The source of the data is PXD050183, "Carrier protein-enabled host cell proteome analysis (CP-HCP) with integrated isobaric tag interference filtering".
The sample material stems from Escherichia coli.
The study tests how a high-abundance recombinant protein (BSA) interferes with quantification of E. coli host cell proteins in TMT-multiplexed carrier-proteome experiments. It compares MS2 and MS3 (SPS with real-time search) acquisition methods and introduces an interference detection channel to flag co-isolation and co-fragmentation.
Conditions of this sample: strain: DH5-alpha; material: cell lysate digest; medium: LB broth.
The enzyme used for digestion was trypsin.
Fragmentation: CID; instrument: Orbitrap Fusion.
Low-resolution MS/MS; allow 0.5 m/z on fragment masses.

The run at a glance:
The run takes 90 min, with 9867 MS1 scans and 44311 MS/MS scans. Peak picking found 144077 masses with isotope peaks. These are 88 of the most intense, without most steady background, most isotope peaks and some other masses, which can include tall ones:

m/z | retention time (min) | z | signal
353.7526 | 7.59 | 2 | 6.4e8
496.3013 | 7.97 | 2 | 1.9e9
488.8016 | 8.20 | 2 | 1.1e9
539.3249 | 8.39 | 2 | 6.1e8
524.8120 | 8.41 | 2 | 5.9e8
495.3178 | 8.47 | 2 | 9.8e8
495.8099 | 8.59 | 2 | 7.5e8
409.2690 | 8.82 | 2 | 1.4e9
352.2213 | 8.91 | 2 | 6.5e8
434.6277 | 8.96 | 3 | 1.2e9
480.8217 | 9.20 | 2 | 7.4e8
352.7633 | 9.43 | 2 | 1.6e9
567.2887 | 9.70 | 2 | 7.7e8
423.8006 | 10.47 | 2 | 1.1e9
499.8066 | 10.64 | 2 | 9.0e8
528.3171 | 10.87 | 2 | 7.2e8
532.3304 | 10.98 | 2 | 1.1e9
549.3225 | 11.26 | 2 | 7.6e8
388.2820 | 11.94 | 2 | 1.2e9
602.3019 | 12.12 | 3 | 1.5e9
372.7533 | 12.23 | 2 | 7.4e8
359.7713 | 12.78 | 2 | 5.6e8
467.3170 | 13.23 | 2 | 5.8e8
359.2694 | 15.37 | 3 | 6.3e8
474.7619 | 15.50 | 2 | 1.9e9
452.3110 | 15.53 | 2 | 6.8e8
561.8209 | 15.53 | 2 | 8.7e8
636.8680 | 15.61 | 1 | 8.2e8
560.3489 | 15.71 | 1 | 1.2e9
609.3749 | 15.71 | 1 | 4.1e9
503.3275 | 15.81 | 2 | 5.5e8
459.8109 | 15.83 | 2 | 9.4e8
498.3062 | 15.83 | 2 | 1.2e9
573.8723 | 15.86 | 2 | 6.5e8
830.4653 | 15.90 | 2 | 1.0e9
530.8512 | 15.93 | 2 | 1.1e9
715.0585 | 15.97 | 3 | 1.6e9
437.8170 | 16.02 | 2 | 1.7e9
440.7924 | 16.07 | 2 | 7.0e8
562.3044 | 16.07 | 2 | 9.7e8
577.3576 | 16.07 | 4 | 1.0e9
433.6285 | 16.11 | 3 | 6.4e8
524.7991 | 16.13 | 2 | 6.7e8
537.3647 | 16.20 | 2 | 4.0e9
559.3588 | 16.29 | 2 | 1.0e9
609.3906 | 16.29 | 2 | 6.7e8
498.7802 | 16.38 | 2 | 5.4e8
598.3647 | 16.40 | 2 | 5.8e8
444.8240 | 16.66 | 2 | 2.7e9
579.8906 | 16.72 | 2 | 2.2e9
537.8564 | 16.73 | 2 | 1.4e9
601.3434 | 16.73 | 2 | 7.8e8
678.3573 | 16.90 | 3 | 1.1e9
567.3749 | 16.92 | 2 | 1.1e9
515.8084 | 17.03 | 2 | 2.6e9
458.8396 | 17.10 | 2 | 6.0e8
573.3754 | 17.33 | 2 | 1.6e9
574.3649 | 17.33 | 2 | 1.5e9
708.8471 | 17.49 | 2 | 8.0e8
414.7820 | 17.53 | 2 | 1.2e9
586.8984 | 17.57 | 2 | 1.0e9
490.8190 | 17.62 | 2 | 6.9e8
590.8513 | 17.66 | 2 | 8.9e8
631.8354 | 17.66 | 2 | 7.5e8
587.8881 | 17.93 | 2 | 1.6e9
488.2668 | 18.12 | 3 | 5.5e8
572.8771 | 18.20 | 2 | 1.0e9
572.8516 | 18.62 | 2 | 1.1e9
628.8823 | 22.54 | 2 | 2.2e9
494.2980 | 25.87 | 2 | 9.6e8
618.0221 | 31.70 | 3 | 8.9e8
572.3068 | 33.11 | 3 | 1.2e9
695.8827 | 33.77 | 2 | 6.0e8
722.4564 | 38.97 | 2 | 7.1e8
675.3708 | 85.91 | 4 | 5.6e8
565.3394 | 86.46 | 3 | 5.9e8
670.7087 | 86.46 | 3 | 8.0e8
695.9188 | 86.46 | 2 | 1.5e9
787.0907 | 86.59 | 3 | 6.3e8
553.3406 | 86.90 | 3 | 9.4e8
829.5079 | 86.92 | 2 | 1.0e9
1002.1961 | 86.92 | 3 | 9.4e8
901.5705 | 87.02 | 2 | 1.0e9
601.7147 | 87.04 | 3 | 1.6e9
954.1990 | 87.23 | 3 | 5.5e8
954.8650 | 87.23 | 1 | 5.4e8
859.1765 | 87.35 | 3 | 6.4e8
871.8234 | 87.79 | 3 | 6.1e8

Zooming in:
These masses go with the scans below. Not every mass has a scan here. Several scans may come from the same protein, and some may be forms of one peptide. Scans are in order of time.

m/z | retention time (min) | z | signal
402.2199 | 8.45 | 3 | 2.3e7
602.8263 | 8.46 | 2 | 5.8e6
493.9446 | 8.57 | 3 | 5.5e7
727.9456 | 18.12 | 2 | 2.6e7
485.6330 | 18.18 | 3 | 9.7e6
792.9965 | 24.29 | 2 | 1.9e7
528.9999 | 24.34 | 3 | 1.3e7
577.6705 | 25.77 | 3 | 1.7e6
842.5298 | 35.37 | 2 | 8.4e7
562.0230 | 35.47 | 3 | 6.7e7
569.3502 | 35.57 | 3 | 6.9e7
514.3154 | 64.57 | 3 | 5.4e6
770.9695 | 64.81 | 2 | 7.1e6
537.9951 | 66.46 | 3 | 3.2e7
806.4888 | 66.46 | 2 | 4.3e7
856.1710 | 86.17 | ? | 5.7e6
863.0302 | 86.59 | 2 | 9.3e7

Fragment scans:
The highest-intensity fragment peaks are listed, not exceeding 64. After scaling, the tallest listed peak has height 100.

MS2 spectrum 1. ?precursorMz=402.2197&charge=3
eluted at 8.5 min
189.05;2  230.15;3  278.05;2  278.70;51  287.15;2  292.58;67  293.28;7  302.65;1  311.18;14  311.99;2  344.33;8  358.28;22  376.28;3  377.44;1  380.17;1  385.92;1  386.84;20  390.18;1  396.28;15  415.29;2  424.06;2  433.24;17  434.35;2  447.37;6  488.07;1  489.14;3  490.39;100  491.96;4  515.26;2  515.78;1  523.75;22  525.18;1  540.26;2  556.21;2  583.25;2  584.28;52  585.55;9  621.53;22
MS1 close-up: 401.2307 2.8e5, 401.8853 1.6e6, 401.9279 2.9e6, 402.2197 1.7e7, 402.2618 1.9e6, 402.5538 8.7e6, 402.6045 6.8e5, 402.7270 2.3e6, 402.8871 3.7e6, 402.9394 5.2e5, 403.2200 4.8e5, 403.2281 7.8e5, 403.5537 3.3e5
Interpreted peaks: 376.28 is y1 +K[+229.1629] | 433.24 is y2 +G | 490.39 is y3 +G | 621.53 is y4 +M | 311.18 is y4++ | 447.37 is b2 +[+229.1629]-C[+57.0215]G | 584.28 is b3 +H | 292.58 is b3++ | 386.84 is b5++ +MG | 556.21 is a3 | 358.28 is b4++ or y1-H2O | 396.28 is prec-H2O+++ | 377.44 is y1 M+1 | 434.35 is y2 M+1
Suggested sequence: [+229.1629]-C[+57.0215]GHMGGK[+229.1629] [99%]

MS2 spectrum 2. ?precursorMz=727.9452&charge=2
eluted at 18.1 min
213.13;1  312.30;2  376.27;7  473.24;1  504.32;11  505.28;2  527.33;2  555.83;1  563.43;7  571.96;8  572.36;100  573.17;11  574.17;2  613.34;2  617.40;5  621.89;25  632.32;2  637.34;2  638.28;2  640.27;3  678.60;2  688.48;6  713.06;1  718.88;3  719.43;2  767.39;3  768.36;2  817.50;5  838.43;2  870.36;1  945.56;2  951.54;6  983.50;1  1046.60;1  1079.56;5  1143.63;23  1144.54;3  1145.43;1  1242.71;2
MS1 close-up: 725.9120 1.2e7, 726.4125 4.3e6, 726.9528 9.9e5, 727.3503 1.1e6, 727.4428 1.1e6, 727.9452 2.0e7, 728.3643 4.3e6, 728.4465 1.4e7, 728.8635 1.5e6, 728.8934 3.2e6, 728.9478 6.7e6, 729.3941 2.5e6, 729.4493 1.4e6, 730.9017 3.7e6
Interpreted peaks: 376.27 is y1 +K[+229.1629] | 504.32 is y2 +Q | 617.40 is y3 +I | 688.48 is y4 +A | 817.50 is y5 +E | 1143.63 is y8 +PTQ | 572.36 is y8++ | 621.89 is y9++ +V | 678.60 is y10++ +L | 213.13 is b2 +VL | 638.28 is b6 | 767.39 is b7 +E | 838.43 is b8 +A | 951.54 is b9 +I | 1079.56 is b10 +Q | 563.43 is y8-H2O++ | 718.88 is prec-H2O++ | 505.28 is y2 M+1 | 768.36 is b7 M+1 | 1144.54 is y8 M+1
Suggested sequence: VLVPTQEAIQK[+229.1629] [99%]

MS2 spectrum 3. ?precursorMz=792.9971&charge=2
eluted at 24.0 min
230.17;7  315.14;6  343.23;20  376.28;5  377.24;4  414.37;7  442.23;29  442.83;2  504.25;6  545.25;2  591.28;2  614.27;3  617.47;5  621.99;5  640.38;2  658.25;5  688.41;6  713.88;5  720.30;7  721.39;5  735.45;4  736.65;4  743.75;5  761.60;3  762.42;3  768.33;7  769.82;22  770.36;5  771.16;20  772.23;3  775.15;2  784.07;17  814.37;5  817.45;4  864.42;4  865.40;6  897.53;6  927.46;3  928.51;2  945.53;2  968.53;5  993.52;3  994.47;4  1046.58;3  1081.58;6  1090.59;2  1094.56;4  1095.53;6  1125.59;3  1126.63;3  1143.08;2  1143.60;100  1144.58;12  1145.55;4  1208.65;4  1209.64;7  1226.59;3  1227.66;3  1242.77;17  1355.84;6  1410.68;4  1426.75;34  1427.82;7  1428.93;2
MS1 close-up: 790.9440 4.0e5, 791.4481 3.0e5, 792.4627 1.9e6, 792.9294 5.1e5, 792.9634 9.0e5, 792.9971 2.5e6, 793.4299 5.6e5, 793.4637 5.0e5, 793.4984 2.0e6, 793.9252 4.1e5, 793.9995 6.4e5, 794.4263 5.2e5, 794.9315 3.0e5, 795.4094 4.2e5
Relative to scan 2, this peptide measures about 130.10 Da heavier. Shared peaks include that scan's y1, y2, y3, y4, y5, y8 and y9++. Moved by the same mass: scan 2's b2 to 343.23 (b1 here), b6 to 768.33 (b5 here), b7 to 897.53 (b6 here), b8 to 968.53 (b7 here), b9 to 1081.58 (b8 here).
Interpreted peaks: 376.28 is y1 +K[+229.1629] | 504.25 is y2 +Q | 617.47 is y3 +I | 688.41 is y4 +A | 817.45 is y5 +E | 945.53 is y6 +Q | 1046.58 is y7 +T | 1143.60 is y8 +P | 1242.77 is y9 +V | 621.99 is y9++ | 343.23 is b1 +[+229.1629]-L | 442.23 is b2 +V | 640.38 is b4 +PT | 768.33 is b5 +Q | 897.53 is b6 +E | 968.53 is b7 +A | 1081.58 is b8 +I | 1209.64 is b9 +Q | 927.46 is y6-H2O | 1125.59 is y8-H2O | 315.14 is a1 | 414.37 is a2 | 784.07 is prec-H2O++ | 1144.58 is y8 M+1
Suggested sequence: [+229.1629]-LVPTQEAIQK[+229.1629] [99%]

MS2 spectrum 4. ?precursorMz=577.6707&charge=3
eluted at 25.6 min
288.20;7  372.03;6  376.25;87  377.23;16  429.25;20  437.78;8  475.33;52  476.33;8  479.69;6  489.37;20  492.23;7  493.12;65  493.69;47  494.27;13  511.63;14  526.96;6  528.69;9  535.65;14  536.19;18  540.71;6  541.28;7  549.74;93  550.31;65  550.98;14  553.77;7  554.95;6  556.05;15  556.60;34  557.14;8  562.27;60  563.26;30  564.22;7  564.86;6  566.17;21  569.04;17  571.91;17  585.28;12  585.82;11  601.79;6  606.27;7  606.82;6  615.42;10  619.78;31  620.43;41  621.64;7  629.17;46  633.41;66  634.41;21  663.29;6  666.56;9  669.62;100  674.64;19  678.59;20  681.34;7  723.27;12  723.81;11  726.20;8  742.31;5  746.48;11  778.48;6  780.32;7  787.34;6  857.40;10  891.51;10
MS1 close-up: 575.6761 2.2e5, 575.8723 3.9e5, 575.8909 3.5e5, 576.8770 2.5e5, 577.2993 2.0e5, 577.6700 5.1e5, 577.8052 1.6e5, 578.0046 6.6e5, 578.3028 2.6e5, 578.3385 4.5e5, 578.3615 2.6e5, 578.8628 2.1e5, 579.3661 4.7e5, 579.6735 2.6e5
Interpreted peaks: 376.25 is y1 +K[+229.1629] | 475.33 is y2 +V | 562.27 is y3 +S | 633.41 is y4 +A | 746.48 is y5 +L | 437.78 is y6++ +Q | 742.31 is b4 | 857.40 is b5 +D | 493.12 is b6++ +Q | 549.74 is b7++ +L | 629.17 is b9++ +AS | 678.59 is b10++ +V | 615.42 is y4-H2O | 585.28 is b8++ or a3 | 571.91 is prec-H2O+++ | 377.23 is y1 M+1 | 476.33 is y2 M+1 | 634.41 is y4 M+1
Suggested sequence: [+229.1629]-VHFEDQLASVK[+229.1629] [99%]

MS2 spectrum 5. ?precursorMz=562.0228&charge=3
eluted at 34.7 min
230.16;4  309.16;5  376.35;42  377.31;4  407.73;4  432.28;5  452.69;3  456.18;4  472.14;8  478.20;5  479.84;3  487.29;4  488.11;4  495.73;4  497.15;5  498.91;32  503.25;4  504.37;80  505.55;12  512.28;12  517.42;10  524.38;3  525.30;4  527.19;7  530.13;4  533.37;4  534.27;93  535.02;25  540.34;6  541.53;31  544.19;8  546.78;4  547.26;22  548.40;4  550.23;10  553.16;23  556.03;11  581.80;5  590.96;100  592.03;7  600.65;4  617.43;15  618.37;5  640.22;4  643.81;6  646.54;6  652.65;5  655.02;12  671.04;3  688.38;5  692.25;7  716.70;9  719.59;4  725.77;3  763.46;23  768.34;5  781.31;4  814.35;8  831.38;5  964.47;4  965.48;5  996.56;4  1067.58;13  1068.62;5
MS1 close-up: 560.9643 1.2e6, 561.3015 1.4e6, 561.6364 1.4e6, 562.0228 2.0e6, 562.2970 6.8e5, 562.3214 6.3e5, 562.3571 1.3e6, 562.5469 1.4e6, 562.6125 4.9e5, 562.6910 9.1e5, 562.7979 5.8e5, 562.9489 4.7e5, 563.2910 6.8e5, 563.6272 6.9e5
Relative to scan 2, the neutral mass is about 229.17 Da heavier. Recurring here: that scan's y1, y2 and y3. Shifted by that mass: scan 2's b7 to 996.56, b8 to 1067.58.
Interpreted peaks: 376.35 is y1 +K[+229.1629] | 504.37 is y2 +Q | 617.43 is y3 +I | 541.53 is b3 +[+229.1629]-VLV | 996.56 is b7 | 498.91 is b7++ | 1067.58 is b8 +A | 534.27 is b8++ | 590.96 is b9++ +I | 655.02 is b10++ +Q | 487.29 is y2-NH3 | 556.03 is prec-H2O+++ | 377.31 is y1 M+1 | 505.55 is y2 M+1 | 618.37 is y3 M+1 | 1068.62 is b8 M+1
Suggested sequence: [+229.1629]-VLVPTQEAIQK[+229.1629] [99%]

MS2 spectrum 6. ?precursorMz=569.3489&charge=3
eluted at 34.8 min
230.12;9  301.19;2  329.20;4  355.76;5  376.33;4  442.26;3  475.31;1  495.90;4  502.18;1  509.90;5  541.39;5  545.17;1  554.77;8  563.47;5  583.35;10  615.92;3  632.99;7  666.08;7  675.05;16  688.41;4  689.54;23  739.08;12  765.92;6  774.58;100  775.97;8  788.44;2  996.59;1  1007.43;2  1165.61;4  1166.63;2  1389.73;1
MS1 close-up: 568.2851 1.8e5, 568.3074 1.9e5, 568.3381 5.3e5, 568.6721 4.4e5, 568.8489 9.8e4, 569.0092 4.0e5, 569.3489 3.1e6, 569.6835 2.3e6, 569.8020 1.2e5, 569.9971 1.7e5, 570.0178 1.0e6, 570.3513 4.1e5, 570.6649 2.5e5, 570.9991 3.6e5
Compared with scan 5, this peptide measures about 21.98 Da heavier. Recurring here: scan 5's b3 and y1. Shifted by that mass, divided by the ion's charge: scan 5's b7++ to 509.90, b10++ to 666.08.
Interpreted peaks: 376.33 is y1 +K[+229.1629] | 688.41 is y4 +AIQ | 1165.61 is y8 | 583.35 is y8++ | 632.99 is y9++ +V | 689.54 is y10++ +L | 329.20 is b1 +[+229.1629]-V | 442.26 is b2 +L | 541.39 is b3 +V | 509.90 is b7++ | 666.08 is b10++ +AIQ | 301.19 is a1 | 563.47 is prec-H2O+++ | 1166.63 is y8 M+1
Suggested sequence: [+229.1629]-VLVPTQEAIQK[+229.1629] + a sodium ion in place of a proton (+21.982 Da) (site open) [90%]

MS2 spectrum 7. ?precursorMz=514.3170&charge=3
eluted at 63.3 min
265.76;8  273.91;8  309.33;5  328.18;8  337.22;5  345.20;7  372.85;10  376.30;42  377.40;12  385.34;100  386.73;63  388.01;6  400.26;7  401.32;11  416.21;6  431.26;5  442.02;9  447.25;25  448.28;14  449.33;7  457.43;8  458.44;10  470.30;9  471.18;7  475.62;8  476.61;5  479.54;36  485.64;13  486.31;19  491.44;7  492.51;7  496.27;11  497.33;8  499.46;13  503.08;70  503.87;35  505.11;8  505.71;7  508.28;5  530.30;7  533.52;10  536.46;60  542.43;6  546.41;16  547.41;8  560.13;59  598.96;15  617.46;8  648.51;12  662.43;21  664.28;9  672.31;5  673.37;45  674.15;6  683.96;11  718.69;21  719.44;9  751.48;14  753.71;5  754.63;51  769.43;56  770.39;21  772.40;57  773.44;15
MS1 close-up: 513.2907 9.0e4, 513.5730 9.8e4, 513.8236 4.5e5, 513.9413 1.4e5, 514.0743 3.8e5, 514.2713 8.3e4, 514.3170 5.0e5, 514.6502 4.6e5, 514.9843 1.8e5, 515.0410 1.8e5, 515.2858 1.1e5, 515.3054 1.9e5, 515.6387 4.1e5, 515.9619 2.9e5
Interpreted peaks: 345.20 is y3 +VAR | 458.44 is y4 +L | 672.31 is y6 +TL | 769.43 is y7 +P | 385.34 is y7++ | 416.21 is b2 +[+229.1629]-AD | 673.37 is b5 +VTG | 772.40 is b6 +V | 386.73 is b6++ | 485.64 is b8++ +PT | 542.43 is b9++ +L | 598.96 is b10++ +L | 648.51 is b11++ +V | 683.96 is b12++ +A | 533.52 is b9-H2O++ | 770.39 is y7 M+1 | 773.44 is b6 M+1
Suggested sequence: [+229.1629]-ADVTGVPTLLVAR [99%]

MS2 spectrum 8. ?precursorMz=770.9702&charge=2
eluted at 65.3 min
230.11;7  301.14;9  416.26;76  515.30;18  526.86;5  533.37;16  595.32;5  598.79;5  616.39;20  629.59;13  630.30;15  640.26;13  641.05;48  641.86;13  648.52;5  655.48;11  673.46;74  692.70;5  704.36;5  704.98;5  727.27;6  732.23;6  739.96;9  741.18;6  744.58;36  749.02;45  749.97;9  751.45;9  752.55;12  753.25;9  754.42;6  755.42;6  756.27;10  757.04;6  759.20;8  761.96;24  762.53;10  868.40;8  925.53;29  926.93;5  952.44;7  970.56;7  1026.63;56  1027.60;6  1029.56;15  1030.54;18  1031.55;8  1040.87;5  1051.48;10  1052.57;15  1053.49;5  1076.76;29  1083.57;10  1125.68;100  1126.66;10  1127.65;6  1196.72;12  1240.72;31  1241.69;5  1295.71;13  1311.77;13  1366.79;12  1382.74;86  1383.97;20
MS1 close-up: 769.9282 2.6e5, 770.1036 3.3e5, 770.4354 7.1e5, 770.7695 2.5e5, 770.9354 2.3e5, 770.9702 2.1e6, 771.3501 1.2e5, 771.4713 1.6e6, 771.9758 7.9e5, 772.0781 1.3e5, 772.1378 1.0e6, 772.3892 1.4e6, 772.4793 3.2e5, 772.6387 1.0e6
Interpreted peaks: 925.53 is y9 | 1026.63 is y10 +T | 1125.68 is y11 +V | 1240.72 is y12 +D | 301.14 is b1 +[+229.1629]-A | 416.26 is b2 +D | 515.30 is b3 +V | 616.39 is b4 +T | 673.46 is b5 +G | 970.56 is b8 +VPT | 1083.57 is b9 +L | 1196.72 is b10 +L | 1295.71 is b11 +V | 1366.79 is b12 +A | 751.45 is y7-H2O | 752.55 is y7-NH3 | 952.44 is b8-H2O | 655.48 is b5-H2O or y6-NH3 | 761.96 is prec-H2O++ | 1027.60 is y10 M+1 | 1126.66 is y11 M+1 | 1241.69 is y12 M+1
Suggested sequence: [+229.1629]-ADVTGVPTLLVAR [99%]

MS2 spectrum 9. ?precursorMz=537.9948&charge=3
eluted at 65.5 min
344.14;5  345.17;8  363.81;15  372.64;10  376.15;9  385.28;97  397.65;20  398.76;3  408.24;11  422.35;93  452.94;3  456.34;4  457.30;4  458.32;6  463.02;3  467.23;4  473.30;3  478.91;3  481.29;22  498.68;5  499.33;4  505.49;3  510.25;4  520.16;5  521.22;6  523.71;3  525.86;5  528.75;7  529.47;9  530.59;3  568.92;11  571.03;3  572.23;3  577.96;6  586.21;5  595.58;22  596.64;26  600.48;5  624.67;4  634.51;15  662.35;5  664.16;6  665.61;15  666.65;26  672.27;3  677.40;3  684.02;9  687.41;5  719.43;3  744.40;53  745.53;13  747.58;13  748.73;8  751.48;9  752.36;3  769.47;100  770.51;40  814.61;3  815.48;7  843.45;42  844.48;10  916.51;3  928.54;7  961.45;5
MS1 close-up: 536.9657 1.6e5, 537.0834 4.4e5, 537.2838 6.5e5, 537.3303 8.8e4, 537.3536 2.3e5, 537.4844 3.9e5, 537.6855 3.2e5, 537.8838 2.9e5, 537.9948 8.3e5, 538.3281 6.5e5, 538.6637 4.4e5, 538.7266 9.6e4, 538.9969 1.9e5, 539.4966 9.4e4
Against scan 7, this peptide measures about 71.03 Da heavier. The peaks in common include scan 7's y3, y4, y7 and y7++. Moved by the same mass, divided by the ion's charge: scan 7's b5 to 744.40 (b6 here), b6 to 843.45 (b7 here), b6++ to 422.35 (b7++ here), b10++ to 634.51 (b11++ here), b11++ to 684.02 (b12++ here).
Interpreted peaks: 345.17 is y3 +VAR | 458.32 is y4 +L | 769.47 is y7 +PTL | 385.28 is y7++ | 586.21 is b4 | 687.41 is b5 +T | 744.40 is b6 +G | 843.45 is b7 +V | 422.35 is b7++ | 634.51 is b11++ | 684.02 is b12++ +V | 751.48 is y7-H2O | 568.92 is b10-H2O++ | 745.53 is b6 M+1 | 752.36 is y7-H2O M+1 | 770.51 is y7 M+1 | 844.48 is b7 M+1
Suggested sequence: [+229.1629]-AADVTGVPTLLVAR [99%]

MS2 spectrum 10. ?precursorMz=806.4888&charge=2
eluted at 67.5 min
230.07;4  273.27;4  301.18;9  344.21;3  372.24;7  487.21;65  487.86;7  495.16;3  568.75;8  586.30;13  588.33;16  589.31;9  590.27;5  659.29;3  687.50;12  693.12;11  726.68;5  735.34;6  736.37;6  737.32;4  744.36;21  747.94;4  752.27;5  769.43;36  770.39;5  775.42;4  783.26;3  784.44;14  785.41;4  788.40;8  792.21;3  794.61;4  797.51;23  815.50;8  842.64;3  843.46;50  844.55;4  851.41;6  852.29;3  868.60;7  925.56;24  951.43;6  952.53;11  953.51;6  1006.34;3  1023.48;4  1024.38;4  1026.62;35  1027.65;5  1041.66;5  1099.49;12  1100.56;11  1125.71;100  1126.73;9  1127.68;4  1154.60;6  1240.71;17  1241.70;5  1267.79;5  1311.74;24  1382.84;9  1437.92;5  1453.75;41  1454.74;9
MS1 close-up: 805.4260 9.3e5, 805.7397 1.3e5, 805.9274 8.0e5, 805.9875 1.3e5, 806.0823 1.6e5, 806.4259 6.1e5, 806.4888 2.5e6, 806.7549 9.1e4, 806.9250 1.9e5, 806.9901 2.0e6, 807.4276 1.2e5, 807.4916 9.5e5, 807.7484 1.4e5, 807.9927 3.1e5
The same neutral mass as scan 9, in a different charge state, but 2 min later. The peaks in common include scan 9's b4, b5, b6, b7 and y7.
Interpreted peaks: 769.43 is y7 | 868.60 is y8 +V | 925.56 is y9 +G | 1026.62 is y10 +T | 1125.71 is y11 +V | 1240.71 is y12 +D | 1311.74 is y13 +A | 301.18 is b1 +[+229.1629]-A | 372.24 is b2 +A | 487.21 is b3 +D | 586.30 is b4 +V | 687.50 is b5 +T | 744.36 is b6 +G | 843.46 is b7 +V | 1041.66 is b9 +PT | 1154.60 is b10 +L | 1267.79 is b11 +L | 1437.92 is b13 +VA | 851.41 is y8-NH3 | 1023.48 is b9-H2O | 273.27 is a1 | 344.21 is a2 | 659.29 is a5 | 815.50 is a7 | 797.51 is prec-H2O++ | 770.39 is y7 M+1 | 844.55 is b7 M+1 | 852.29 is y8-NH3 M+1 | 1027.65 is y10 M+1 | 1126.73 is y11 M+1 | 1241.70 is y12 M+1
Suggested sequence: [+229.1629]-AADVTGVPTLLVAR [99%]

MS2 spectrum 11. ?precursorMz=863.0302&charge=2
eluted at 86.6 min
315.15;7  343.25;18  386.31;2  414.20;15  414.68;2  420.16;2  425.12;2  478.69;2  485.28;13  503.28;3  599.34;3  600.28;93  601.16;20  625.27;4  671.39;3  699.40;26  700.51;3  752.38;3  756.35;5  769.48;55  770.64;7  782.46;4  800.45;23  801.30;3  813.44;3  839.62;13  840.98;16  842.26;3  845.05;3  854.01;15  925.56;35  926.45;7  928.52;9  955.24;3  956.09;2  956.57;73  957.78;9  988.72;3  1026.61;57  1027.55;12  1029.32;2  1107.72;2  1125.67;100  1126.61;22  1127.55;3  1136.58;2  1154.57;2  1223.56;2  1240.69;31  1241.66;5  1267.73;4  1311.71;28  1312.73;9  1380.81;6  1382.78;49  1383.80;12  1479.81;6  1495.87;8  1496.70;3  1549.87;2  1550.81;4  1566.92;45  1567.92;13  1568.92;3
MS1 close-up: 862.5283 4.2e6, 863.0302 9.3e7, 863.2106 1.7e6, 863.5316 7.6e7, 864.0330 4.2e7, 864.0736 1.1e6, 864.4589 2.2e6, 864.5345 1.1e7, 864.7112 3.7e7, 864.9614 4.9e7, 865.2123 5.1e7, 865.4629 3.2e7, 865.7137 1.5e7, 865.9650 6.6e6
Against scan 10, the neutral mass is about 113.08 Da heavier. Shared peaks include that scan's y7, y9, y10, y11, y12 and y13. Moved by the same mass: scan 10's b1 to 414.20 (b2 here), b2 to 485.28 (b3 here), b3 to 600.28 (b4 here), b4 to 699.40 (b5 here), b5 to 800.45 (b6 here).
Interpreted peaks: 769.48 is y7 | 925.56 is y9 +GV | 1026.61 is y10 +T | 1125.67 is y11 +V | 1240.69 is y12 +D | 1311.71 is y13 +A | 1382.78 is y14 +A | 343.25 is b1 +[+229.1629]-L | 414.20 is b2 +A | 485.28 is b3 +A | 600.28 is b4 +D | 699.40 is b5 +V | 800.45 is b6 +T | 956.57 is b8 +GV | 1154.57 is b10 +PT | 1267.73 is b11 +L | 1380.81 is b12 +L | 1479.81 is b13 +V | 1550.81 is b14 +A | 752.38 is y7-NH3 | 1107.72 is y11-H2O | 782.46 is b6-H2O | 1136.58 is b10-H2O | 315.15 is a1 | 386.31 is a2 | 671.39 is a5 | 928.52 is a8 | 854.01 is prec-H2O++ | 601.16 is b4 M+1 | 700.51 is b5 M+1 | 770.64 is y7 M+1 | 801.30 is b6 M+1 | 926.45 is y9 M+1 | 1027.55 is y10 M+1 | 1126.61 is y11 M+1 | 1241.66 is y12 M+1 | 1312.73 is y13 M+1 | 1383.80 is y14 M+1
Suggested sequence: [+229.1629]-LAADVTGVPTLLVAR [99%]

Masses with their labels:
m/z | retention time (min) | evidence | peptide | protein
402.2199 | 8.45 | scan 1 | [+229.1629]-C[+57.0215]GHMGGK[+229.1629] | aceA
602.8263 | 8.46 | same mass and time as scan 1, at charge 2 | [+229.1629]-C[+57.0215]GHMGGK[+229.1629] | aceA
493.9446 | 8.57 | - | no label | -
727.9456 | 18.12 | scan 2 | VLVPTQEAIQK[+229.1629] | aceA
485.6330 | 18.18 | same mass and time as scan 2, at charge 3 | VLVPTQEAIQK[+229.1629] | aceA
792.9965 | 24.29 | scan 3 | [+229.1629]-LVPTQEAIQK[+229.1629] | aceA
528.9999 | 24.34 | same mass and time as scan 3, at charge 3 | [+229.1629]-LVPTQEAIQK[+229.1629] | aceA
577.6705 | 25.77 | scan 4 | [+229.1629]-VHFEDQLASVK[+229.1629] | aceA
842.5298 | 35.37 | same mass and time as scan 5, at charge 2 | [+229.1629]-VLVPTQEAIQK[+229.1629] | aceA
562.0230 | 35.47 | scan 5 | [+229.1629]-VLVPTQEAIQK[+229.1629] | aceA
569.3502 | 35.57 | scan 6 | [+229.1629]-VLVPTQEAIQK[+229.1629] with a sodium ion in place of a proton (+21.982 Da) (unlocalised) | aceA
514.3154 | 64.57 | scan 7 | [+229.1629]-ADVTGVPTLLVAR | aceA
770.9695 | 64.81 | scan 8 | [+229.1629]-ADVTGVPTLLVAR | aceA
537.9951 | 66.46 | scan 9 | [+229.1629]-AADVTGVPTLLVAR | aceA
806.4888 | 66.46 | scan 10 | [+229.1629]-AADVTGVPTLLVAR | aceA
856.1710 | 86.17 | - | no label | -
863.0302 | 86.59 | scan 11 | [+229.1629]-LAADVTGVPTLLVAR | aceA

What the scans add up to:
- Scans 1, 2, 3, 4, 5, 6, 7, 8, 9, 10 and 11: 7 peptides of Isocitrate lyase (aceA, P0A9G6). These scans cover residues 183-193, 195-212 and 218-232 of its 434 residues.